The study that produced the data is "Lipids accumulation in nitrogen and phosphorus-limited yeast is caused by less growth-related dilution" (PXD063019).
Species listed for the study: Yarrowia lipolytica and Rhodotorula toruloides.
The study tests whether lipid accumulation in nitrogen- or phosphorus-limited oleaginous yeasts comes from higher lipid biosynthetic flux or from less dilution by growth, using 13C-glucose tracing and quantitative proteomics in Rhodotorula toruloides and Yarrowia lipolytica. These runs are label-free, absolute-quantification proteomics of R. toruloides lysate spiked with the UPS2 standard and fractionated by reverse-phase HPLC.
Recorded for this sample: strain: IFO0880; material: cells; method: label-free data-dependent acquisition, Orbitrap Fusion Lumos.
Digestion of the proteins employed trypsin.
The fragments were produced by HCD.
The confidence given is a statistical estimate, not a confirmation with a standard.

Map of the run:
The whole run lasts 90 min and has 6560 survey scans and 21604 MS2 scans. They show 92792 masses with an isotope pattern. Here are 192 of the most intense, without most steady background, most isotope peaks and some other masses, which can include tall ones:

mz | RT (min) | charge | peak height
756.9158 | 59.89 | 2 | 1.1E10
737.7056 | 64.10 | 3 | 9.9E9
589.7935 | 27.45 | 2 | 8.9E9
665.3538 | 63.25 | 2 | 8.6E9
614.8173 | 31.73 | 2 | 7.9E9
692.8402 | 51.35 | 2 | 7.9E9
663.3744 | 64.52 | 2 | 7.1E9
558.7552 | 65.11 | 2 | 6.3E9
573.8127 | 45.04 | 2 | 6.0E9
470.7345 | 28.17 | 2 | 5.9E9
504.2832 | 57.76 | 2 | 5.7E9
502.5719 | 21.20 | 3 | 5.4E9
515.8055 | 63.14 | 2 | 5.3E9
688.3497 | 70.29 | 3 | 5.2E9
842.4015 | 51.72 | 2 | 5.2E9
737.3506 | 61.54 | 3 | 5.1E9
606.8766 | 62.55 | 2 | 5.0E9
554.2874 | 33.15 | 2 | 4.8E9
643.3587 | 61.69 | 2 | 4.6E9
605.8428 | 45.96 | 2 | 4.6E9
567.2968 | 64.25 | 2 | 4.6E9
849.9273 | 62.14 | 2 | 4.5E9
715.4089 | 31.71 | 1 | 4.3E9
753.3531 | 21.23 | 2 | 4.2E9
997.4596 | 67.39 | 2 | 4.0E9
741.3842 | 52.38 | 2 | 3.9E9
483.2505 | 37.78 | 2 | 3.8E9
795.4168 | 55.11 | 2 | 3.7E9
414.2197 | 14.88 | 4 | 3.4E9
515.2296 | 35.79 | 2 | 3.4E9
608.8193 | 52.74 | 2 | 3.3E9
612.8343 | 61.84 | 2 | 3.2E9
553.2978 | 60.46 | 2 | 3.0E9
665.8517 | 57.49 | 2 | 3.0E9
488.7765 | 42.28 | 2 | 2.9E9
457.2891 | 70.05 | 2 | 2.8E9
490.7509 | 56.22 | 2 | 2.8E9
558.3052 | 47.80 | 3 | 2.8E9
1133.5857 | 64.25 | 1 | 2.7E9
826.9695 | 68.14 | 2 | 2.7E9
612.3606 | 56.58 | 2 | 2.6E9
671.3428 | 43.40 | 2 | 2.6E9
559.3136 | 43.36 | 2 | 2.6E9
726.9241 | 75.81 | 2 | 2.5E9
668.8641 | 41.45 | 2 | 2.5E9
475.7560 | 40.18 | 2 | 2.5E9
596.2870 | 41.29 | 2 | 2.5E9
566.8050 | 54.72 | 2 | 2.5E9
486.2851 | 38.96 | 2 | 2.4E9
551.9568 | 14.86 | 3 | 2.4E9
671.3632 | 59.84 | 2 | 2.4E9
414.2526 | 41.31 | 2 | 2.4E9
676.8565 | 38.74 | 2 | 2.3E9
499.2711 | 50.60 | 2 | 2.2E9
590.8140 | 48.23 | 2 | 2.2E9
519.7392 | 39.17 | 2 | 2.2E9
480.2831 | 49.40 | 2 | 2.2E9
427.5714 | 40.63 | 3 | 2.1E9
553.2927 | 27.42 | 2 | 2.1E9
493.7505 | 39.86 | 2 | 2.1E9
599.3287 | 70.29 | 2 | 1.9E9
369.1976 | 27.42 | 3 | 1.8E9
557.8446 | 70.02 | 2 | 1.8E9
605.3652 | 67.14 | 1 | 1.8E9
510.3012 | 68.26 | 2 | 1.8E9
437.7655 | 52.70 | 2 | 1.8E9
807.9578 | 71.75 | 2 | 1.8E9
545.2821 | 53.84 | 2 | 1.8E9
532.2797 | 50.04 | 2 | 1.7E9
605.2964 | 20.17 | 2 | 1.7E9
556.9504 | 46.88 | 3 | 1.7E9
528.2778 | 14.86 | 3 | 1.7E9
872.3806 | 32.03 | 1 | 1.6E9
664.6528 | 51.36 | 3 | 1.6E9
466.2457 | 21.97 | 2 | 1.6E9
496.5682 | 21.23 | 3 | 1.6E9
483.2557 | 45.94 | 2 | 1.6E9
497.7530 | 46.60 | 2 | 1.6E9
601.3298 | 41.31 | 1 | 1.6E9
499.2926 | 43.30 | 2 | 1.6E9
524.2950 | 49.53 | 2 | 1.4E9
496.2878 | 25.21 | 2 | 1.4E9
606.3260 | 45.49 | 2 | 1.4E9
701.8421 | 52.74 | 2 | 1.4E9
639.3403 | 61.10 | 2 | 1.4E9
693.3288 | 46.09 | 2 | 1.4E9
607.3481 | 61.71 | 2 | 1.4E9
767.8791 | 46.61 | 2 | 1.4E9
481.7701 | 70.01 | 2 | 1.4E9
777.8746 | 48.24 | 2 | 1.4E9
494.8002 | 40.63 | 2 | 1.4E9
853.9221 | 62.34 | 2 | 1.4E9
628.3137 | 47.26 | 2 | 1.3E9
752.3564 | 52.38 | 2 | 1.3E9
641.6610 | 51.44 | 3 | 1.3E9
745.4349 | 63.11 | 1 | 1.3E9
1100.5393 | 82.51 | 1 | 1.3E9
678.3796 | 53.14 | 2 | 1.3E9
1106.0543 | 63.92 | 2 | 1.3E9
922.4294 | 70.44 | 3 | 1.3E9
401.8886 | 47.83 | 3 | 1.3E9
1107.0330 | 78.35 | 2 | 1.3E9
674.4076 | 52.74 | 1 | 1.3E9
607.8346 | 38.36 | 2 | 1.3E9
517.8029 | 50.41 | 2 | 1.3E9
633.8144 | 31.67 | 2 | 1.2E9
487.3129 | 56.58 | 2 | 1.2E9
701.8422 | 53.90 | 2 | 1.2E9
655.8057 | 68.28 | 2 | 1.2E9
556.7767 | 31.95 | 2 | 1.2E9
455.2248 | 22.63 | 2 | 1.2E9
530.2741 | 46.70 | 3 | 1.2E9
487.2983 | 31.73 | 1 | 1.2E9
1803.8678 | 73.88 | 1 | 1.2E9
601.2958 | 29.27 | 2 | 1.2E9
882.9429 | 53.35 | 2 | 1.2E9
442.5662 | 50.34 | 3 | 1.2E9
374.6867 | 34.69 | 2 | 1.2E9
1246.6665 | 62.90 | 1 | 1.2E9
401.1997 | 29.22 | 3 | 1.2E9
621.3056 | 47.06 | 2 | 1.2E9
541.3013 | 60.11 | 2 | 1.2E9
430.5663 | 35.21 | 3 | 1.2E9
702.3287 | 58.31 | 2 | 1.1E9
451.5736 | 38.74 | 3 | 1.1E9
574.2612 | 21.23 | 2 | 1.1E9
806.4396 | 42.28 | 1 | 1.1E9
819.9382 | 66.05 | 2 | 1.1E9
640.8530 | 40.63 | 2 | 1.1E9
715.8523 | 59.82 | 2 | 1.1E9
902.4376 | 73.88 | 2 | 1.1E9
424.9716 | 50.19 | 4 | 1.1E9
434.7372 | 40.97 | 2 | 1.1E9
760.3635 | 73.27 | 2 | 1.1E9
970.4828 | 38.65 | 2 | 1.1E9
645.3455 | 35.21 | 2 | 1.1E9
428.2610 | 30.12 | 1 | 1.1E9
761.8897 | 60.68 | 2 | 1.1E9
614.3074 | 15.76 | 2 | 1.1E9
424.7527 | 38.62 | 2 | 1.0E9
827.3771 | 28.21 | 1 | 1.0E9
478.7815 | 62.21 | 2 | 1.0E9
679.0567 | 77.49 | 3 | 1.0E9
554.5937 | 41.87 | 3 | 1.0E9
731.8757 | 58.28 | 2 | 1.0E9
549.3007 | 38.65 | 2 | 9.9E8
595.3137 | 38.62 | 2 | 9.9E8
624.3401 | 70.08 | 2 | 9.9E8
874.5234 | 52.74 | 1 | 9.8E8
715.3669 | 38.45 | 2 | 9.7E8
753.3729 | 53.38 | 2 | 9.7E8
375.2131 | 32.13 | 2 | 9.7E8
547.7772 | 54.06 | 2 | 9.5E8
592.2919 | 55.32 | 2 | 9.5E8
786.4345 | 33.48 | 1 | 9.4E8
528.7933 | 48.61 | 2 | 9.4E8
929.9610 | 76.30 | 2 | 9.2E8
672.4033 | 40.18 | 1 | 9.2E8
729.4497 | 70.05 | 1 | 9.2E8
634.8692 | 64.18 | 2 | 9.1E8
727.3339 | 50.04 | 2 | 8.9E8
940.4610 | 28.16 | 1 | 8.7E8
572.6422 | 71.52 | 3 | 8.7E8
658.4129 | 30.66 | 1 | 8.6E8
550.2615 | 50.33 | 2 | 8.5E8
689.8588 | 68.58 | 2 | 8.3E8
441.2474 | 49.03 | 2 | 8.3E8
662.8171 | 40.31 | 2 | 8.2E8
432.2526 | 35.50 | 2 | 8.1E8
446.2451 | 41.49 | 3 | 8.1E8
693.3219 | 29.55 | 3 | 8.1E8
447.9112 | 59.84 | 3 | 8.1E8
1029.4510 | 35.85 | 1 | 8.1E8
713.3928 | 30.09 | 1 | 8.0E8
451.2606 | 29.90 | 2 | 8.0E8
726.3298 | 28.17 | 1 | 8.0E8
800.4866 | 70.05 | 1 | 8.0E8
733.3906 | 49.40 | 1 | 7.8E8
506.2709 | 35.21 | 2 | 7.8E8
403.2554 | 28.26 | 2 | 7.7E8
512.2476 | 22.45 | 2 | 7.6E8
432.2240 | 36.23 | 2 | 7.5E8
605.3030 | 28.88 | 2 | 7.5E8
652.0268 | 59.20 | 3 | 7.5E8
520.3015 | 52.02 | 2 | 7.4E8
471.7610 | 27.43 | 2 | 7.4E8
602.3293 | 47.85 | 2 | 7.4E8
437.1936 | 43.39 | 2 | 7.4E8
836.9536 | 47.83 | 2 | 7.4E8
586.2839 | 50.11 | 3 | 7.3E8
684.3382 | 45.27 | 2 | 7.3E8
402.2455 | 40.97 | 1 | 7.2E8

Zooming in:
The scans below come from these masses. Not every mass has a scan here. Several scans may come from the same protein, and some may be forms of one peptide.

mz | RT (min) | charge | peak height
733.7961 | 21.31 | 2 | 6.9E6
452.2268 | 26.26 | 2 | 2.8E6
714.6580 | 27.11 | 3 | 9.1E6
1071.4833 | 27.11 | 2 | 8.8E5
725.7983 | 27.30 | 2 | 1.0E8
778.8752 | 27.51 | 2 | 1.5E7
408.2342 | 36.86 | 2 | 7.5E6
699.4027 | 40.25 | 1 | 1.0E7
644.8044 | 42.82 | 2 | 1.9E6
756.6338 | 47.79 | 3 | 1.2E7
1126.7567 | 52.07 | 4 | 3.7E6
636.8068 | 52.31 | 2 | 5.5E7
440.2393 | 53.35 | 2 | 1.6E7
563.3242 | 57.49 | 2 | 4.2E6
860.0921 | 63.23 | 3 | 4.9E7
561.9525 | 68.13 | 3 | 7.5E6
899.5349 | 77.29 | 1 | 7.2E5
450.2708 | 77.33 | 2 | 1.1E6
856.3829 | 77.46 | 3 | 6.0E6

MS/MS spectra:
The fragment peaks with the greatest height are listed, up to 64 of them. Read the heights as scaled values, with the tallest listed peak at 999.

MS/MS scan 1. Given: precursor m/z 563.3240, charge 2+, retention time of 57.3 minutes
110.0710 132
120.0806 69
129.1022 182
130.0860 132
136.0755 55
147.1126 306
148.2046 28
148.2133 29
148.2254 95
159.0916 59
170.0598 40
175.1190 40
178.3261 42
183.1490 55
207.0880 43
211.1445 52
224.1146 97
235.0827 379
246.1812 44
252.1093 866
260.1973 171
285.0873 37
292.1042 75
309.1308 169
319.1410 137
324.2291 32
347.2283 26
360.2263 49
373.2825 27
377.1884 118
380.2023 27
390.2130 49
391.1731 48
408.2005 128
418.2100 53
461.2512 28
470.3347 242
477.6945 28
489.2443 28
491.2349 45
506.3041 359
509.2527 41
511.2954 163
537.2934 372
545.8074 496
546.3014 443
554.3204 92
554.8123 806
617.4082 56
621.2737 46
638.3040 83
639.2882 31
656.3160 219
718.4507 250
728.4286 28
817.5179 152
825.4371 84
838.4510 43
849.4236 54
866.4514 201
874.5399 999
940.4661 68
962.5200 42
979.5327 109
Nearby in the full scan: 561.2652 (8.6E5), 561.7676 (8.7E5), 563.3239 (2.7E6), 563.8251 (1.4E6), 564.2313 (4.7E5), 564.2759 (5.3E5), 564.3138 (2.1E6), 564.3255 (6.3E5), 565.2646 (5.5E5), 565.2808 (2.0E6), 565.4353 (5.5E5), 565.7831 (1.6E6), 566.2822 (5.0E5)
Peak labels: 147.1126 [y(1) +K] | 260.1973 [y(2) +L] | 373.2825 [y(3) +L] | 470.3347 [y(4) +P] | 617.4082 [y(5) +F] | 718.4507 [y(6) +T] | 817.5179 [y(7) +V] | 874.5399 [y(8) +G] | 506.3041 [y(9)++ +H] | 252.1093 [b(2) +NH] | 309.1308 [b(3) +G] | 408.2005 [b(4) +V] | 509.2527 [b(5) +T] | 656.3160 [b(6) +F] | 377.1884 [b(7)++ +P] | 866.4514 [b(8) +L] | 979.5327 [b(9) +L] | 129.1022 [y(1)-H2O] | 130.0860 [y(1)-NH3] | 235.0827 [b(2)-NH3] | 292.1042 [b(3)-NH3] | 391.1731 [b(4)-NH3] | 491.2349 [b(5)-H2O] | 638.3040 [b(6)-H2O] | 639.2882 [b(6)-NH3] | 849.4236 [b(8)-NH3] | 224.1146 [a(2)] | 380.2023 [a(4)] | 554.3204 [prec-H2O++] | 554.8123 [prec-NH3++] | 183.1490 [internal PL-CO] | 211.1445 [internal PL] | 324.2291 [internal PLL] | 110.0710 [imm. H] | 120.0806 [imm. F]
Candidate: NHGVTFPLLK
Confidence in the match: 0.99
Also possible: none found
Protein: Trehalase (FGENESH: predicted gene_1.189, A0A0K3C663)

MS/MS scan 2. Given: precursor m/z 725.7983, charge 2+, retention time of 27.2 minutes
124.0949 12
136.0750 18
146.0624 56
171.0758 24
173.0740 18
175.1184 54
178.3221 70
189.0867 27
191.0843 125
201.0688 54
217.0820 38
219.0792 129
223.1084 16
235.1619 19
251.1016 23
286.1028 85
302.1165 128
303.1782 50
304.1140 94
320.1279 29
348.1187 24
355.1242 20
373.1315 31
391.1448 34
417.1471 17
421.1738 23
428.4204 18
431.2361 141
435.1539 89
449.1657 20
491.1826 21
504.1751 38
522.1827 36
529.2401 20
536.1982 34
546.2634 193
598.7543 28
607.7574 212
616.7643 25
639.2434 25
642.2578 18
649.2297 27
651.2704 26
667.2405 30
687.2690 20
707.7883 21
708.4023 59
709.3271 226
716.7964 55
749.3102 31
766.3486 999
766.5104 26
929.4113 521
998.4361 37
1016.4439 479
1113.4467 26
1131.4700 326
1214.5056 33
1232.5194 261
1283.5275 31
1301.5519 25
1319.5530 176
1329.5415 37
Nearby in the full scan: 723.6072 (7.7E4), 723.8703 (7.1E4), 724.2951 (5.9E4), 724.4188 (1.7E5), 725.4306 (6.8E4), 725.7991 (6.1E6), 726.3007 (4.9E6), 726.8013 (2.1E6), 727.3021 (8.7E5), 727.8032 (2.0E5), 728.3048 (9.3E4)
Peak labels: 175.1184 [y(1) +R] | 303.1782 [y(2) +Q] | 431.2361 [y(3) +Q] | 546.2634 [y(4) +D] | 709.3271 [y(5) +Y] | 766.3486 [y(6) +G] | 929.4113 [y(7) +Y] | 1016.4439 [y(8) +S] | 1131.4700 [y(9) +D] | 1232.5194 [y(10) +T] | 616.7643 [y(10)++] | 1319.5530 [y(11) +S] | 219.0792 [b(2) +MS] | 320.1279 [b(3) +T] | 435.1539 [b(4) +D] | 522.1827 [b(5) +S] | 529.2401 [y(4)-NH3] | 998.4361 [y(8)-H2O] | 1214.5056 [y(10)-H2O] | 607.7574 [y(10)-H2O++] | 1301.5519 [y(11)-H2O] | 651.2704 [y(11)-H2O++] | 201.0688 [b(2)-H2O] | 302.1165 [b(3)-H2O] | 417.1471 [b(4)-H2O] | 504.1751 [b(5)-H2O] | 667.2405 [b(6)-H2O] | 191.0843 [a(2)] | 716.7964 [prec-H2O++] | 171.0758 [internal ST-H2O] | 189.0867 [internal ST] | 217.0820 [internal TD] | 223.1084 [internal SY-CO] | 251.1016 [internal SY] | 286.1028 [internal STD-H2O] | 304.1140 [internal STD] | 391.1448 [internal STDS] | 136.0750 [imm. Y]
Candidate: MSTDSYGYDQQR
Confidence in the match: 0.99
Also possible: none found
Protein: Protein transport protein sec16 (FGENESH: predicted gene_6.397, A0A0K3CCZ0)

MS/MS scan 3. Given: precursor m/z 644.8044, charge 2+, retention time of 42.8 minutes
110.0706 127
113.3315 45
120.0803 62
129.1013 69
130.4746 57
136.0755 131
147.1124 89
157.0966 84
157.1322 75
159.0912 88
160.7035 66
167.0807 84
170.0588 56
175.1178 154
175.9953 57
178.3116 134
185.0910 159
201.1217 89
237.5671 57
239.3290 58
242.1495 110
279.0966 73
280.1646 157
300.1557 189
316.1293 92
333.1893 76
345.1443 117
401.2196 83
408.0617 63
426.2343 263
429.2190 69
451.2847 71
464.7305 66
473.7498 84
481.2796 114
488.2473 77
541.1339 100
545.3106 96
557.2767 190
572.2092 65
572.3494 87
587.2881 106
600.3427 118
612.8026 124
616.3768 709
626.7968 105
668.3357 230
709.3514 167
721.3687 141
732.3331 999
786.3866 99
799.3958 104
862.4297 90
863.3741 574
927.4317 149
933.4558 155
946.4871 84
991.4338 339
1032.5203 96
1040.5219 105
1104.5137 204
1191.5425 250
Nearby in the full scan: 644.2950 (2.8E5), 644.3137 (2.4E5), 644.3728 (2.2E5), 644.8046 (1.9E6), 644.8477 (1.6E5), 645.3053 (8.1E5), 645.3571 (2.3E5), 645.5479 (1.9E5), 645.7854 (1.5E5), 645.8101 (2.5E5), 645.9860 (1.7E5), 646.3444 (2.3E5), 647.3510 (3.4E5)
Peak labels: 175.1178 [y(1) +R] | 401.2196 [y(3) +PE] | 488.2473 [y(4) +S] | 732.3331 [y(6) +PM[+15.9949]] | 863.3741 [y(7) +M] | 991.4338 [y(8) +Q] | 1104.5137 [y(9) +L] | 1191.5425 [y(10) +S] | 185.0910 [b(2) +PS] | 426.2343 [b(4) +LQ] | 557.2767 [b(5) +M] | 668.3357 [y(6)-CH4SO] | 927.4317 [y(8)-CH4SO] | 1040.5219 [y(9)-CH4SO] | 167.0807 [b(2)-H2O] | 280.1646 [b(3)-H2O] | 157.0966 [a(2)] | 612.8026 [prec-CH4SO++] | 201.1217 [internal SL] | 242.1495 [internal LQ]
Candidate: PSLQMPM[+15.9949]SPER
Confidence in the match: 0.95
Also possible: none found
Protein: Protein transport protein sec16 (FGENESH: predicted gene_6.397, A0A0K3CCZ0)

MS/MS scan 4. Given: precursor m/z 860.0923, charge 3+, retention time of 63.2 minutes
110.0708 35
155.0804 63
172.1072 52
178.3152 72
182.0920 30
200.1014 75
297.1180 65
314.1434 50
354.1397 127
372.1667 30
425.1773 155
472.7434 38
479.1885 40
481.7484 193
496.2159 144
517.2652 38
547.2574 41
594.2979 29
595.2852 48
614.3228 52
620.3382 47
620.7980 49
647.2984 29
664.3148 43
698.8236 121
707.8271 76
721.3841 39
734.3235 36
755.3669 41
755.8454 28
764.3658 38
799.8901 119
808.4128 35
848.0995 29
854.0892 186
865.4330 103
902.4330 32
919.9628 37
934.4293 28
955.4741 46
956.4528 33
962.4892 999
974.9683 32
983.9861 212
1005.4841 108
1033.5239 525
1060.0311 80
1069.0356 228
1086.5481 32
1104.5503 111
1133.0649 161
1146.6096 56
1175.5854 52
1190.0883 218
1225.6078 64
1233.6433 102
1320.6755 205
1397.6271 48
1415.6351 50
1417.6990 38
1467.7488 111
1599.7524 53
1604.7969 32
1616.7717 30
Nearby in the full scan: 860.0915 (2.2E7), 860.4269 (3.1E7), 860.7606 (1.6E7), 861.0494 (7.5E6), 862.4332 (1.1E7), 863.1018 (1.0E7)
Peak labels: 620.3382 [y(6)] | 721.3841 [y(7) +T] | 808.4128 [y(8) +S] | 865.4330 [y(9) +G] | 962.4892 [y(10) +P] | 481.7484 [y(10)++] | 1033.5239 [y(11) +A] | 517.2652 [y(11)++] | 1146.6096 [y(12) +I] | 1233.6433 [y(13) +S] | 1320.6755 [y(14) +S] | 1467.7488 [y(15) +F] | 1604.7969 [y(16) +H] | 919.9628 [y(18)++ +FS] | 955.4741 [y(19)++ +A] | 983.9861 [y(20)++ +G] | 1069.0356 [y(22)++ +AV] | 1104.5503 [y(23)++ +A] | 1133.0649 [y(24)++ +G] | 1190.0883 [y(25)++ +N] | 1225.6078 [y(26)++ +A] | 200.1014 [b(2) +QA] | 314.1434 [b(3) +N] | 1616.7717 [b(17)] | 472.7434 [y(10)-H2O++] | 974.9683 [y(20)-H2O++] | 1060.0311 [y(22)-H2O++] | 182.0920 [b(2)-H2O] | 297.1180 [b(3)-NH3] | 354.1397 [b(4)-NH3] | 425.1773 [b(5)-NH3] | 496.2159 [b(6)-NH3] | 594.2979 [b(7)-H2O] | 595.2852 [b(7)-NH3] | 956.4528 [b(11)-H2O] | 547.2574 [b(12)-H2O++] | 620.7980 [b(13)-H2O++] | 664.3148 [b(14)-H2O++] | 1415.6351 [b(15)-NH3] | 707.8271 [b(15)-H2O++] | 764.3658 [b(16)-H2O++] | 1599.7524 [b(17)-NH3] | 799.8901 [b(17)-H2O++] | 172.1072 [a(2)] | 854.0892 [prec-H2O+++] | 155.0804 [internal PG] | 372.1667 [internal FSH] | 110.0708 [imm. H]
Candidate: QANGAAVGAFSHFSSIAPGSTSGTLSR
Confidence in the match: 0.99
Also possible: none found
Protein: Protein transport protein sec16 (FGENESH: predicted gene_6.397, A0A0K3CCZ0)

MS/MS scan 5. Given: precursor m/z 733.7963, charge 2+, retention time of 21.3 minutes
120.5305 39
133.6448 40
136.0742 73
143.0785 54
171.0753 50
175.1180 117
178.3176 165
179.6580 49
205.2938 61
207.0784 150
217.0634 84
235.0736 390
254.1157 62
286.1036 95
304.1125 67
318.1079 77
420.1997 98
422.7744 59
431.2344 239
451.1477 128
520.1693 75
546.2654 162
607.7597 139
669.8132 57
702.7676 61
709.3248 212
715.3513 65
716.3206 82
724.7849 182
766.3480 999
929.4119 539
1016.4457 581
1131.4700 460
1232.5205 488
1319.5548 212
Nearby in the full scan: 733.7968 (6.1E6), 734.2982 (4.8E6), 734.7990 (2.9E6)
Relative to scan 2, the neutral mass is about 16.00 Da heavier. Recurring here: that scan's y(4), y(5), y(6), y(7), y(8), y(9), y(10) and y(11). Shifted by that mass: that scan's b(2) to 235.0736, b(4) to 451.1477.
Peak labels: 175.1180 [y(1) +R] | 431.2344 [y(3) +QQ] | 546.2654 [y(4) +D] | 709.3248 [y(5) +Y] | 766.3480 [y(6) +G] | 929.4119 [y(7) +Y] | 1016.4457 [y(8) +S] | 1131.4700 [y(9) +D] | 1232.5205 [y(10) +T] | 1319.5548 [y(11) +S] | 235.0736 [b(2) +M[+15.9949]S] | 451.1477 [b(4) +TD] | 607.7597 [y(10)-H2O++] | 171.0753 [b(2)-CH4SO] | 217.0634 [b(2)-H2O] | 318.1079 [b(3)-H2O] | 520.1693 [b(5)-H2O] | 207.0784 [a(2)] | 724.7849 [prec-H2O++] | 286.1036 [internal STD-H2O] | 304.1125 [internal STD] | 136.0742 [imm. Y]
Candidate: M[+15.9949]STDSYGYDQQR
Confidence in the match: 0.99
Also possible: none found
Protein: Protein transport protein sec16 (FGENESH: predicted gene_6.397, A0A0K3CCZ0)

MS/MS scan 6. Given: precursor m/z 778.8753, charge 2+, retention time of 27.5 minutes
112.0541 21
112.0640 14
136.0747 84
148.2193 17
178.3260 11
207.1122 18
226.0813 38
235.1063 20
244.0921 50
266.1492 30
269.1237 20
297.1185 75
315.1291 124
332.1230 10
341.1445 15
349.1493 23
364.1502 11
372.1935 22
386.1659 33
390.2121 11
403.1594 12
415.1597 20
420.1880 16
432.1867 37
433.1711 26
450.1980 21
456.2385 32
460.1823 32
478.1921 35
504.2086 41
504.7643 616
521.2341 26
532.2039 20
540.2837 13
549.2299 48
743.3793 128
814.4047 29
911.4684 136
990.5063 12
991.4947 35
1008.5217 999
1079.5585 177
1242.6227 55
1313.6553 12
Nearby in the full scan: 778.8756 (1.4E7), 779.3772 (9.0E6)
Peak labels: 390.2121 [y(3) +SQR] | 743.3793 [y(6) +PQQ] | 911.4684 [y(8) +PA] | 456.2385 [y(8)++] | 1008.5217 [y(9) +P] | 504.7643 [y(9)++] | 1079.5585 [y(10) +A] | 540.2837 [y(10)++] | 1242.6227 [y(11) +Y] | 1313.6553 [y(12) +A] | 244.0921 [b(2) +EN] | 315.1291 [b(3) +A] | 478.1921 [b(4) +Y] | 549.2299 [b(5) +A] | 990.5063 [y(9)-H2O] | 991.4947 [y(9)-NH3] | 226.0813 [b(2)-H2O] | 297.1185 [b(3)-H2O] | 460.1823 [b(4)-H2O] | 532.2039 [b(5)-NH3] | 450.1980 [a(4)] | 521.2341 [a(5)] | 207.1122 [internal AY-CO] | 235.1063 [internal AY] | 266.1492 [internal APP] | 349.1493 [internal NAY] | 420.1880 [internal NAYA] | 136.0747 [imm. Y]
Candidate: ENAYAPPAPQQSQR
Confidence in the match: 0.99
Also possible: none found
Protein: Protein transport protein sec16 (FGENESH: predicted gene_6.397, A0A0K3CCZ0)

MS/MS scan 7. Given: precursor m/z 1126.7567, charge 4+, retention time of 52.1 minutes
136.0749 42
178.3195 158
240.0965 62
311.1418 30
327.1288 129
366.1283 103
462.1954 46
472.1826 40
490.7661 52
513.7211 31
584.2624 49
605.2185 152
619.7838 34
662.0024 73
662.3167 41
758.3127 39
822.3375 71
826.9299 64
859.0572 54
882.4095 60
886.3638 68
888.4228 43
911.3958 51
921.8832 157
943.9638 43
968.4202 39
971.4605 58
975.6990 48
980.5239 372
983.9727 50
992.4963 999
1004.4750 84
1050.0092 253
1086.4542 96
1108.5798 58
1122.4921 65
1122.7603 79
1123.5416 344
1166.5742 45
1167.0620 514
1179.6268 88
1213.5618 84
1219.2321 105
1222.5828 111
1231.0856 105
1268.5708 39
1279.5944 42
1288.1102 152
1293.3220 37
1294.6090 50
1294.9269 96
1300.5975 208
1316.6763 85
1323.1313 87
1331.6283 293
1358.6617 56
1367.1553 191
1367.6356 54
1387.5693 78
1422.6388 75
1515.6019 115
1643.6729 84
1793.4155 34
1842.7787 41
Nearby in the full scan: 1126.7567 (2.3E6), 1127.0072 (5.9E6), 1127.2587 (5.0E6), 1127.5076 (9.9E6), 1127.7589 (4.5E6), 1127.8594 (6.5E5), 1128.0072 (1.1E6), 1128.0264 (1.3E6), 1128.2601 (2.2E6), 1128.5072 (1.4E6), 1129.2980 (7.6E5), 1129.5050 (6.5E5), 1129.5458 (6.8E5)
Peak labels: 980.5239 [y(8)] | 490.7661 [y(8)++] | 1108.5798 [y(9) +Q] | 1179.6268 [y(10) +A] | 1316.6763 [y(11) +H] | 826.9299 [y(14)++ +AQH] | 943.9638 [y(16)++ +YA] | 992.4963 [y(17)++ +P] | 662.0024 [y(17)+++] | 1050.0092 [y(18)++ +D] | 1123.5416 [y(19)++ +F] | 1167.0620 [y(20)++ +S] | 1231.0856 [y(21)++ +Q] | 1288.1102 [y(22)++ +N] | 1331.6283 [y(23)++ +S] | 1367.1553 [y(24)++ +A] | 1219.2321 [y(32)+++] | 1300.5975 [y(34)+++ +PF] | 240.0965 [b(2) +[-17.0265]-QQ] | 327.1288 [b(3) +S] | 605.2185 [b(5) +YD] | 1387.5693 [b(12)] | 1515.6019 [b(13) +Q] | 758.3127 [b(13)++] | 1643.6729 [b(14) +Q] | 822.3375 [b(14)++] | 886.3638 [b(15)++ +Q] | 1842.7787 [b(16) +A] | 921.8832 [b(16)++] | 1086.4542 [b(19)++ +SNQ] | 983.9727 [y(17)-NH3++] | 1222.5828 [y(21)-NH3++] | 1279.5944 [y(22)-NH3++] | 1323.1313 [y(23)-NH3++] | 1422.6388 [y(25)-NH3++] | 472.1826 [b(4)-H2O] | 1122.4921 [prec-NH3++++] | 366.1283 [internal SYD] | 136.0749 [imm. Y]
Candidate: [-17.0265]-QQSYDPFGTHDQQQQASNQSFDPYAAQHHAQPPQQQVQR
Confidence in the match: 0.99
Also possible: none found
Protein: Protein transport protein sec16 (FGENESH: predicted gene_6.397, A0A0K3CCZ0)

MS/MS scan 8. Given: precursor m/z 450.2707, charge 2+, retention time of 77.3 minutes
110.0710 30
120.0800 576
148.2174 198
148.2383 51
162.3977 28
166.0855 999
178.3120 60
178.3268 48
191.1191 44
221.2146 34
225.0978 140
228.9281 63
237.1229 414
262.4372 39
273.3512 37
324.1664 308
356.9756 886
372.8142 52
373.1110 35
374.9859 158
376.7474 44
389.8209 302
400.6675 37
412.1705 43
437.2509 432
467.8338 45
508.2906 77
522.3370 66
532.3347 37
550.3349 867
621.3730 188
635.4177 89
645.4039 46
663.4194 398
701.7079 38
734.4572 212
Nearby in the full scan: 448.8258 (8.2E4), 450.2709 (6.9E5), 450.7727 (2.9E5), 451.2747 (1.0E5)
Peak labels: 166.0855 [y(1) +F] | 237.1229 [y(2) +A] | 225.0978 [b(2) +SH] | 324.1664 [b(3) +V] | 437.2509 [b(4) +I] | 550.3349 [b(5) +L] | 663.4194 [b(6) +I] | 734.4572 [b(7) +A] | 645.4039 [b(6)-H2O] | 522.3370 [a(5)] | 110.0710 [imm. H] | 120.0800 [imm. F]
Candidate: SHVILIAF
Confidence in the match: 0.99
Also possible: none found
Protein: Ras family-domain containing protein (AAT19DRAFT_10776, A0A2S9ZXW9)

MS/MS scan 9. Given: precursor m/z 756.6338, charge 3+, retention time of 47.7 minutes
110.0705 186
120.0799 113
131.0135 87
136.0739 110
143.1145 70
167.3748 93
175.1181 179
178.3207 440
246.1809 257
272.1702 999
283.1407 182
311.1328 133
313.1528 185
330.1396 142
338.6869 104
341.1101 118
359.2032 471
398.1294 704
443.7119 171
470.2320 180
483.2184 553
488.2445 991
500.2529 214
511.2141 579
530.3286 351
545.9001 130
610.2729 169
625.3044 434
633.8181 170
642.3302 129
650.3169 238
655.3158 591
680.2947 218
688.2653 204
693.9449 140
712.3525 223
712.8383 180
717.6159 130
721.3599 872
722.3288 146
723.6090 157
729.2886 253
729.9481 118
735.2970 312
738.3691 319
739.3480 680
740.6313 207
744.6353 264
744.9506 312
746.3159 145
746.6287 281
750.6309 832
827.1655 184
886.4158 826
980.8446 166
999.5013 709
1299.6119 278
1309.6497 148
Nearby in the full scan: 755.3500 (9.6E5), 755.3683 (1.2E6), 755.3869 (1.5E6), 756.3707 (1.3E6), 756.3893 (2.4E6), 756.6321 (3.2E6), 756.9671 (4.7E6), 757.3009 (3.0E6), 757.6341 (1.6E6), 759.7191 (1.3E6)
Peak labels: no assignments
Candidate: no reliable match

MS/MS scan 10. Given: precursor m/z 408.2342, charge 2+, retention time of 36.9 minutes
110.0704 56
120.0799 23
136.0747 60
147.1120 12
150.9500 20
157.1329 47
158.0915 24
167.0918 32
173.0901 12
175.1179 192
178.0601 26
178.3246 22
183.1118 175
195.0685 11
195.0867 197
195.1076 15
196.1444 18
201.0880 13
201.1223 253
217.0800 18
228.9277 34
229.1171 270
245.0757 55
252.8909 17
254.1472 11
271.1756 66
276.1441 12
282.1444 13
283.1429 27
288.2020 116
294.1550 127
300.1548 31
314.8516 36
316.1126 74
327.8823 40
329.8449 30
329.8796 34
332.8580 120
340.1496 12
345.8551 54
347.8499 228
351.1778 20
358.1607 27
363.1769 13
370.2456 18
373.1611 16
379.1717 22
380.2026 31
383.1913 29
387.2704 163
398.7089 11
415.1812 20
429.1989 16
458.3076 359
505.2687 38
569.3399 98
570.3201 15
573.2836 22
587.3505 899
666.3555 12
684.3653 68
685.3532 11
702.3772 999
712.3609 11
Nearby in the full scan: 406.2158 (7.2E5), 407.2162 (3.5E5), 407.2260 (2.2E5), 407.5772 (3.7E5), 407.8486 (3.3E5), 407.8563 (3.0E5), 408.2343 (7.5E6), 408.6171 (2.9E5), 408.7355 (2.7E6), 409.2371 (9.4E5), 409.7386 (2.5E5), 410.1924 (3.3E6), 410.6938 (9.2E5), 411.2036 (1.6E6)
Peak labels: 175.1179 [y(1) +R] | 288.2020 [y(2) +L] | 387.2704 [y(3) +V] | 458.3076 [y(4) +A] | 587.3505 [y(5) +E] | 702.3772 [y(6) +D] | 229.1171 [b(2) +LD] | 358.1607 [b(3) +E] | 429.1989 [b(4) +A] | 158.0915 [y(1)-NH3] | 271.1756 [y(2)-NH3] | 370.2456 [y(3)-NH3] | 569.3399 [y(5)-H2O] | 570.3201 [y(5)-NH3] | 684.3653 [y(6)-H2O] | 685.3532 [y(6)-NH3] | 340.1496 [b(3)-H2O] | 201.1223 [a(2)] | 173.0901 [internal EA-CO] | 201.0880 [internal EA] | 217.0800 [internal DE-CO] | 245.0757 [internal DE] | 282.1444 [internal EAV-H2O] | 300.1548 [internal EAV] | 316.1126 [internal DEA] | 415.1812 [internal DEAV]
Candidate: LDEAVLR
Confidence in the match: 0.95
Also possible: none found
Protein: Very long-chain fatty acid transport protein (FGENESH: predicted gene_11.200, A0A0K3CLN1)

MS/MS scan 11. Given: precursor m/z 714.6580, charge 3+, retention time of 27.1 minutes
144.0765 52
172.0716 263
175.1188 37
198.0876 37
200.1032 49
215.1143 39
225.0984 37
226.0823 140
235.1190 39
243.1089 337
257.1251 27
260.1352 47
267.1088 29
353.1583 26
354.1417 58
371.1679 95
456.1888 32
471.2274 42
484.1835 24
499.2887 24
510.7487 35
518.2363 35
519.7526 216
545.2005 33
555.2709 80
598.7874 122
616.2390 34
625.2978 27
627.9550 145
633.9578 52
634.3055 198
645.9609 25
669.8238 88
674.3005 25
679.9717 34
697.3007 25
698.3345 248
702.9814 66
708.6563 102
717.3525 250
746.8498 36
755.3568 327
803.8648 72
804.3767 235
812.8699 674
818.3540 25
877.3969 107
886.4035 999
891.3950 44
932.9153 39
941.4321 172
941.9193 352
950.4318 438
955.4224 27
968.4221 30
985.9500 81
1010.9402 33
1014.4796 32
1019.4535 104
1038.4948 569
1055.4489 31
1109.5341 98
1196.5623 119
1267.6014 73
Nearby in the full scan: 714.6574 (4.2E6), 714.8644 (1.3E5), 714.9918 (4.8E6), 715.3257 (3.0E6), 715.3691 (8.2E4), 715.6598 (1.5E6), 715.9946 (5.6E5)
Peak labels: 175.1188 [y(1) +R] | 717.3525 [y(6)] | 471.2274 [y(8)++ +HS] | 1038.4948 [y(9) +P] | 519.7526 [y(9)++] | 1109.5341 [y(10) +A] | 555.2709 [y(10)++] | 1196.5623 [y(11) +S] | 598.7874 [y(11)++] | 1267.6014 [y(12) +A] | 634.3055 [y(12)++] | 669.8238 [y(13)++ +A] | 698.3345 [y(14)++ +G] | 755.3568 [y(15)++ +N] | 812.8699 [y(16)++ +D] | 886.4035 [y(17)++ +F] | 950.4318 [y(18)++ +Q] | 633.9578 [y(18)+++] | 985.9500 [y(19)++ +A] | 172.0716 [b(2) +NG] | 243.1089 [b(3) +A] | 371.1679 [b(4) +Q] | 518.2363 [b(5) +F] | 510.7487 [y(9)-H2O++] | 625.2978 [y(12)-H2O++] | 746.8498 [y(15)-NH3++] | 803.8648 [y(16)-H2O++] | 877.3969 [y(17)-H2O++] | 941.9193 [y(18)-NH3++] | 225.0984 [b(3)-H2O] | 226.0823 [b(3)-NH3] | 353.1583 [b(4)-H2O] | 354.1417 [b(4)-NH3] | 616.2390 [b(6)-NH3] | 144.0765 [a(2)] | 215.1143 [a(3)] | 708.6563 [prec-H2O+++] | 200.1032 [internal AQ] | 235.1190 [internal PH] | 257.1251 [internal GAQ]
Candidate: NGAQFDNGAASAPHSPTSQER
Confidence in the match: 0.99
Also possible: none found
Protein: Protein transport protein sec16 (FGENESH: predicted gene_6.397, A0A0K3CCZ0)

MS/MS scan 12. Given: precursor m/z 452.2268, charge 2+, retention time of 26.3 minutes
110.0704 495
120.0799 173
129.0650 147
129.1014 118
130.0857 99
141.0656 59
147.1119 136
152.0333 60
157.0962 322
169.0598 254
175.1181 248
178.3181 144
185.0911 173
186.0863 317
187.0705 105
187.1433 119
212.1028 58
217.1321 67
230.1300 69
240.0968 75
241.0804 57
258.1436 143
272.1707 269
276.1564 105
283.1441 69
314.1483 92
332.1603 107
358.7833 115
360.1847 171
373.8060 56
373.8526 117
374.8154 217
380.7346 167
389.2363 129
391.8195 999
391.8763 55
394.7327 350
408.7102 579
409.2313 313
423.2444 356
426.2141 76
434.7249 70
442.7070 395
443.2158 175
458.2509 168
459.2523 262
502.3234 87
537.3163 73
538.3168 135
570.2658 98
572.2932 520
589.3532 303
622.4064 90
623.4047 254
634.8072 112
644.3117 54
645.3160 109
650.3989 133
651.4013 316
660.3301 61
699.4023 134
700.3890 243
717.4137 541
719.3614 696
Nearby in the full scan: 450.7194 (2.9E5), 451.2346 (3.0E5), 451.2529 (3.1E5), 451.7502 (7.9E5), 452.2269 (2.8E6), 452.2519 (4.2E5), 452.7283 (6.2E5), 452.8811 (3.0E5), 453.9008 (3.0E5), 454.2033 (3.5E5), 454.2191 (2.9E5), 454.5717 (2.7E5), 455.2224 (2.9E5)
Peak labels: 175.1181 [y(1) +R] | 272.1707 [y(2) +P] | 409.2313 [y(3) +H] | 572.2932 [y(4) +Y] | 719.3614 [y(5) +F] | 360.1847 [y(5)++] | 408.7102 [y(6)++ +P] | 185.0911 [b(2) +SP] | 332.1603 [b(3) +F] | 314.1483 [b(3)-H2O] | 157.0962 [a(2)] | 110.0704 [imm. H] | 120.0799 [imm. F]
Candidate: SPFYHPR
Confidence in the match: 0.99
Also possible: none found
Protein: Protein transport protein sec16 (FGENESH: predicted gene_6.397, A0A0K3CCZ0)

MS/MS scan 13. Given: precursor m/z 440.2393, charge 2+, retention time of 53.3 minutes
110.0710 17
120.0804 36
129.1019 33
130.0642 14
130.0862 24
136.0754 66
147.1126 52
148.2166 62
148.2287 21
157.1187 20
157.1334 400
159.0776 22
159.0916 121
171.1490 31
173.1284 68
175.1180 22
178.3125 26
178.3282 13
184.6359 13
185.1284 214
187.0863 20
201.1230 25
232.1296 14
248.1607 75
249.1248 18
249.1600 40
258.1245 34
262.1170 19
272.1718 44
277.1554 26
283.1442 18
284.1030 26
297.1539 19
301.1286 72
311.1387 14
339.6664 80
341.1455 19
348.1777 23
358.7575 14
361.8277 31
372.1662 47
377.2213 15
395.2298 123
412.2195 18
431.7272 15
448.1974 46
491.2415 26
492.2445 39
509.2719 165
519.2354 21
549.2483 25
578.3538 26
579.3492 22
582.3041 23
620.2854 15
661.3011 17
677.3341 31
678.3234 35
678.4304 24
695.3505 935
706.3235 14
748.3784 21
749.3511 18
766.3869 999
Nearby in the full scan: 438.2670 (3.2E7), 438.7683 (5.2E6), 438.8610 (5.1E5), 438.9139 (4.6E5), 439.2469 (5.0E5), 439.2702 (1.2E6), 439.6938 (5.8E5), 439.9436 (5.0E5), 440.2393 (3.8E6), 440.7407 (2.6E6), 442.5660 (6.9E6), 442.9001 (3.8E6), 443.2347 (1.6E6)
Peak labels: 147.1126 [y(1) +K] | 248.1607 [y(2) +T] | 395.2298 [y(3) +F] | 509.2719 [y(4) +N] | 695.3505 [y(5) +W] | 348.1777 [y(5)++] | 766.3869 [y(6) +A] | 185.1284 [b(2) +IA] | 129.1019 [y(1)-H2O] | 130.0862 [y(1)-NH3] | 377.2213 [y(3)-H2O] | 492.2445 [y(4)-NH3] | 677.3341 [y(5)-H2O] | 678.3234 [y(5)-NH3] | 339.6664 [y(5)-NH3++] | 748.3784 [y(6)-H2O] | 157.1334 [a(2)] | 431.7272 [prec-NH3++] | 249.1248 [internal FT] | 258.1245 [internal AW] | 262.1170 [internal NF] | 301.1286 [internal WN] | 372.1662 [internal AWN] | 448.1974 [internal WNF] | 519.2354 [internal AWNF] | 549.2483 [internal WNFT] | 120.0804 [imm. F] | 159.0916 [imm. W]
Candidate: IAWNFTK
Confidence in the match: 0.99
Also possible: none found
Protein: Trehalase (FGENESH: predicted gene_1.189, A0A0K3C663)

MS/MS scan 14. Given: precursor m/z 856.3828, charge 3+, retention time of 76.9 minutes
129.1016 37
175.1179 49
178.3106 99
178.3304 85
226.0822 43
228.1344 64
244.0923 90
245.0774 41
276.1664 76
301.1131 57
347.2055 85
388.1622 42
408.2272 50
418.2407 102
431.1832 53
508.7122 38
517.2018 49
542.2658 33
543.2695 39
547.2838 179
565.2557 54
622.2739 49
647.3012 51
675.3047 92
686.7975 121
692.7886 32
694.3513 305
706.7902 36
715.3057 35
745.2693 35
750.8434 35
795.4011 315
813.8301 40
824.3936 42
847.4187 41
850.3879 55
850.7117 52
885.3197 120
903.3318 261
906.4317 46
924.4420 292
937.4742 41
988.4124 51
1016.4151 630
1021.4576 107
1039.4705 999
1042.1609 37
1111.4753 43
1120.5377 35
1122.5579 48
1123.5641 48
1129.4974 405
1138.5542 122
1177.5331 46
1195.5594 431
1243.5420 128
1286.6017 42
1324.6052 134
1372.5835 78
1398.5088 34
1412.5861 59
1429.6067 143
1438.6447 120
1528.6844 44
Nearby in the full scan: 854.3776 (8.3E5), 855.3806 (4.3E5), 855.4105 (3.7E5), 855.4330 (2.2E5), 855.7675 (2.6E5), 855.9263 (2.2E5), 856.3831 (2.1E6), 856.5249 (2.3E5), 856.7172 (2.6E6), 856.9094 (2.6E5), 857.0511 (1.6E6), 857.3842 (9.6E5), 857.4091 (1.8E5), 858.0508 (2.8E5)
Peak labels: 175.1179 [y(1) +R] | 276.1664 [y(2) +T] | 347.2055 [y(3) +A] | 418.2407 [y(4) +A] | 547.2838 [y(5) +E] | 694.3513 [y(6) +F] | 795.4011 [y(7) +T] | 924.4420 [y(8) +E] | 1039.4705 [y(9) +D] | 1195.5594 [y(11) +GV] | 1324.6052 [y(12) +E] | 1438.6447 [y(13) +N] | 388.1622 [b(3) +SYH] | 517.2018 [b(4) +E] | 903.3318 [b(7) +C[+125.0477]SA] | 1016.4151 [b(8) +L] | 508.7122 [b(8)++] | 1129.4974 [b(9) +L] | 565.2557 [b(9)++] | 1243.5420 [b(10) +N] | 622.2739 [b(10)++] | 1372.5835 [b(11) +E] | 686.7975 [b(11)++] | 1429.6067 [b(12) +G] | 715.3057 [b(12)++] | 1528.6844 [b(13) +V] | 906.4317 [y(8)-H2O] | 1021.4576 [y(9)-H2O] | 1120.5377 [y(10)-H2O] | 824.3936 [y(15)-NH3++] | 885.3197 [b(7)-H2O] | 1412.5861 [b(12)-NH3] | 706.7902 [b(12)-NH3++] | 850.3879 [prec-H2O+++] | 850.7117 [prec-NH3+++] | 226.0822 [internal NE-H2O] | 228.1344 [internal LN] | 244.0923 [internal NE] | 245.0774 [internal DE] | 301.1131 [internal NEG]
Candidate: SYHEC[+125.0477]SALLNEGVDETFEAATR
Confidence in the match: 0.99
Also possible: none found
Protein: Ras family-domain containing protein (AAT19DRAFT_10776, A0A2S9ZXW9)

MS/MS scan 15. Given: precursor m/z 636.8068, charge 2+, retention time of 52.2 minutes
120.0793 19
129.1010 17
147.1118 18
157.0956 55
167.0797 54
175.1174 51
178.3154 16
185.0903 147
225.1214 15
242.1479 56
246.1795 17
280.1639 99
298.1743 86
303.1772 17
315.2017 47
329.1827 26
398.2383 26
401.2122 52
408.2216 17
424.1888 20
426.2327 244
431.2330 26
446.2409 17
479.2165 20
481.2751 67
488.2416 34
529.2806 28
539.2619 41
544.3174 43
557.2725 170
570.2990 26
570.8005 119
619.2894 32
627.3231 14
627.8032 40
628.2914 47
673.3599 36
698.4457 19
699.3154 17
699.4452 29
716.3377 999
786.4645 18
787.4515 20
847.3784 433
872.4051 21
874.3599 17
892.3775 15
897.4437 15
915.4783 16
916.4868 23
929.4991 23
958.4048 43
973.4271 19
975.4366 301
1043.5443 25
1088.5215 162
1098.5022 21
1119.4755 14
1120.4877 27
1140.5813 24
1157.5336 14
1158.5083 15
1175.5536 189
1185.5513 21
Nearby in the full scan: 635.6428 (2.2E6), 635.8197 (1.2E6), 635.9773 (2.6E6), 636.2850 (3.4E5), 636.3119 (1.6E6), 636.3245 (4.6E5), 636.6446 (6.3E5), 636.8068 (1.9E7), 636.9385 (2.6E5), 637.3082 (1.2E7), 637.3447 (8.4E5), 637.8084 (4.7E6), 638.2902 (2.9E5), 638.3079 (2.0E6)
Compared with scan 3, this peptide measures about 16.00 Da lighter. Shared peaks include scan 3's b(2), b(4), b(5), y(1), y(3) and y(4). Moved by the same mass: that scan's y(6) to 716.3377, y(7) to 847.3784, y(8) to 975.4366, y(9) to 1088.5215, y(10) to 1175.5536.
Peak labels: 175.1174 [y(1) +R] | 401.2122 [y(3) +PE] | 488.2416 [y(4) +S] | 619.2894 [y(5) +M] | 716.3377 [y(6) +P] | 847.3784 [y(7) +M] | 424.1888 [y(7)++] | 975.4366 [y(8) +Q] | 1088.5215 [y(9) +L] | 1175.5536 [y(10) +S] | 185.0903 [b(2) +PS] | 298.1743 [b(3) +L] | 426.2327 [b(4) +Q] | 557.2725 [b(5) +M] | 872.4051 [b(8) +PMS] | 1098.5022 [b(10) +PE] | 699.3154 [y(6)-NH3] | 958.4048 [y(8)-NH3] | 479.2165 [y(8)-H2O++] | 1157.5336 [y(10)-H2O] | 1158.5083 [y(10)-NH3] | 167.0797 [b(2)-H2O] | 280.1639 [b(3)-H2O] | 408.2216 [b(4)-H2O] | 539.2619 [b(5)-H2O] | 157.0956 [a(2)] | 398.2383 [a(4)] | 529.2806 [a(5)] | 627.8032 [prec-H2O++] | 628.2914 [prec-NH3++] | 242.1479 [internal LQ] | 329.1827 [internal SLQ]
Candidate: PSLQMPMSPER
Confidence in the match: 0.99
Also possible: none found
Protein: Protein transport protein sec16 (FGENESH: predicted gene_6.397, A0A0K3CCZ0)

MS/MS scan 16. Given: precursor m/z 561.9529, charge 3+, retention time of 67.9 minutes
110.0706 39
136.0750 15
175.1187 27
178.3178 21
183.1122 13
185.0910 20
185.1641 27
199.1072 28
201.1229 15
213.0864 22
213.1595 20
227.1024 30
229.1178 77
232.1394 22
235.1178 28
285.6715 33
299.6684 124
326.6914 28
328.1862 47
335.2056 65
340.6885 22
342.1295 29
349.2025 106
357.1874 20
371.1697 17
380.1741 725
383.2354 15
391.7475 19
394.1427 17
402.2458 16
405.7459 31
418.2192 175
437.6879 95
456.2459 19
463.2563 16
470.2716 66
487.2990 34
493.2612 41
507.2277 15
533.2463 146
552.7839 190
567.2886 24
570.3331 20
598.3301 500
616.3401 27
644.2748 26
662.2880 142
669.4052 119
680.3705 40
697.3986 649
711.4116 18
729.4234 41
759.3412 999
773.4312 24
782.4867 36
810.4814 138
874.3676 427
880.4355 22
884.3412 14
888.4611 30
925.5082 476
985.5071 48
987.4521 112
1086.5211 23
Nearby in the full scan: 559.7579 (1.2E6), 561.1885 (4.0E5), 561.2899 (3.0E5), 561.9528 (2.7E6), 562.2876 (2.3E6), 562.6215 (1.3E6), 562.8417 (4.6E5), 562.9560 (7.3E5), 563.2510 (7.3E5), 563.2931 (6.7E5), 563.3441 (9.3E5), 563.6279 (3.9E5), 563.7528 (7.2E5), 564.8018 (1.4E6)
Peak labels: 175.1187 [y(1) +R] | 232.1394 [y(2) +G] | 418.2192 [y(3) +W] | 533.2463 [y(4) +D] | 662.2880 [y(5) +E] | 759.3412 [y(6) +P] | 380.1741 [y(6)++] | 874.3676 [y(7) +D] | 437.6879 [y(7)++] | 987.4521 [y(8) +L] | 1086.5211 [y(9) +V] | 357.1874 [b(3) +ARE] | 470.2716 [b(4) +L] | 598.3301 [b(5) +Q] | 299.6684 [b(5)++] | 697.3986 [b(6) +V] | 349.2025 [b(6)++] | 810.4814 [b(7) +L] | 405.7459 [b(7)++] | 925.5082 [b(8) +D] | 463.2563 [b(8)++] | 644.2748 [y(5)-H2O] | 371.1697 [y(6)-H2O++] | 680.3705 [b(6)-NH3] | 340.6885 [b(6)-NH3++] | 570.3331 [a(5)] | 669.4052 [a(6)] | 782.4867 [a(7)] | 185.0910 [internal DP-CO] | 185.1641 [internal VL-CO] | 199.1072 [internal PE-CO] | 201.1229 [internal LD-CO] | 213.0864 [internal DP] | 213.1595 [internal VL] | 227.1024 [internal PE] | 229.1178 [internal LD] | 328.1862 [internal VLD] | 342.1295 [internal DPE] | 456.2459 [internal QVLD]
Candidate: ARELQVLDPEDWGR
Confidence in the match: 0.99
Also possible: none found
Protein: BY PROTMAP: gi|647397673|emb|CDR40909.1| RHTO0S05e08636g1_1 [Rhodosporidium toruloides] (FGENESH: predicted gene_12.213, A0A0K3CNC3)

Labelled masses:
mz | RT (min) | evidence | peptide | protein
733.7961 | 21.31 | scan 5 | M[+15.9949]STDSYGYDQQR | Protein transport protein sec16 (A0A0K3CCZ0)
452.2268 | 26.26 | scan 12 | SPFYHPR | Protein transport protein sec16 (A0A0K3CCZ0)
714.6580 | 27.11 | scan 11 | NGAQFDNGAASAPHSPTSQER | Protein transport protein sec16 (A0A0K3CCZ0)
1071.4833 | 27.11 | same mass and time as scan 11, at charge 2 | NGAQFDNGAASAPHSPTSQER | Protein transport protein sec16 (A0A0K3CCZ0)
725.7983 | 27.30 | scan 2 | MSTDSYGYDQQR | Protein transport protein sec16 (A0A0K3CCZ0)
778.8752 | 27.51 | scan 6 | ENAYAPPAPQQSQR | Protein transport protein sec16 (A0A0K3CCZ0)
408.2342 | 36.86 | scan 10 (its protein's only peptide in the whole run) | LDEAVLR | Very long-chain fatty acid transport protein (A0A0K3CLN1) (rests on one peptide)
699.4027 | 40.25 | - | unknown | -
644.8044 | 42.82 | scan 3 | PSLQMPM[+15.9949]SPER | Protein transport protein sec16 (A0A0K3CCZ0)
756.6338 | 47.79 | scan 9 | unknown | -
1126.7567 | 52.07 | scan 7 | [-17.0265]-QQSYDPFGTHDQQQQASNQSFDPYAAQHHAQPPQQQVQR | Protein transport protein sec16 (A0A0K3CCZ0)
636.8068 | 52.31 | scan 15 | PSLQMPMSPER | Protein transport protein sec16 (A0A0K3CCZ0)
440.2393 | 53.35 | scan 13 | IAWNFTK | Trehalase (A0A0K3C663)
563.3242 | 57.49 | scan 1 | NHGVTFPLLK | Trehalase (A0A0K3C663)
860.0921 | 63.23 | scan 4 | QANGAAVGAFSHFSSIAPGSTSGTLSR | Protein transport protein sec16 (A0A0K3CCZ0)
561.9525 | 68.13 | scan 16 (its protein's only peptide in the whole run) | ARELQVLDPEDWGR | BY PROTMAP: gi|647397673|emb|CDR40909.1| RHTO0S05e08636g1_1 [Rhodosporidium toruloides] (A0A0K3CNC3) (rests on one peptide)
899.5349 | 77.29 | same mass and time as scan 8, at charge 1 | SHVILIAF | Ras family-domain containing protein (A0A2S9ZXW9)
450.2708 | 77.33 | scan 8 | SHVILIAF | Ras family-domain containing protein (A0A2S9ZXW9)
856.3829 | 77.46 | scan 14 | SYHEC[+125.0477]SALLNEGVDETFEAATR | Ras family-domain containing protein (A0A2S9ZXW9)

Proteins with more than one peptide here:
- Scans 1 and 13: 2 peptides of Trehalase (FGENESH: predicted gene_1.189, A0A0K3C663). These scans cover residues 713-722 and 750-756 of its 790 residues.
- Scans 2, 3, 4, 5, 6, 7, 11, 12 and 15: 7 peptides of Protein transport protein sec16 (FGENESH: predicted gene_6.397, A0A0K3CCZ0). These scans cover residues 390-428, 1020-1030, 1226-1251, 1588-1608, 1762-1768 and 1837-1863 of its 2264 residues.
- Scans 8 and 14: 2 peptides of Ras family-domain containing protein (AAT19DRAFT_10776, A0A2S9ZXW9). These scans cover residues 120-127 and 197-218 of its 273 residues.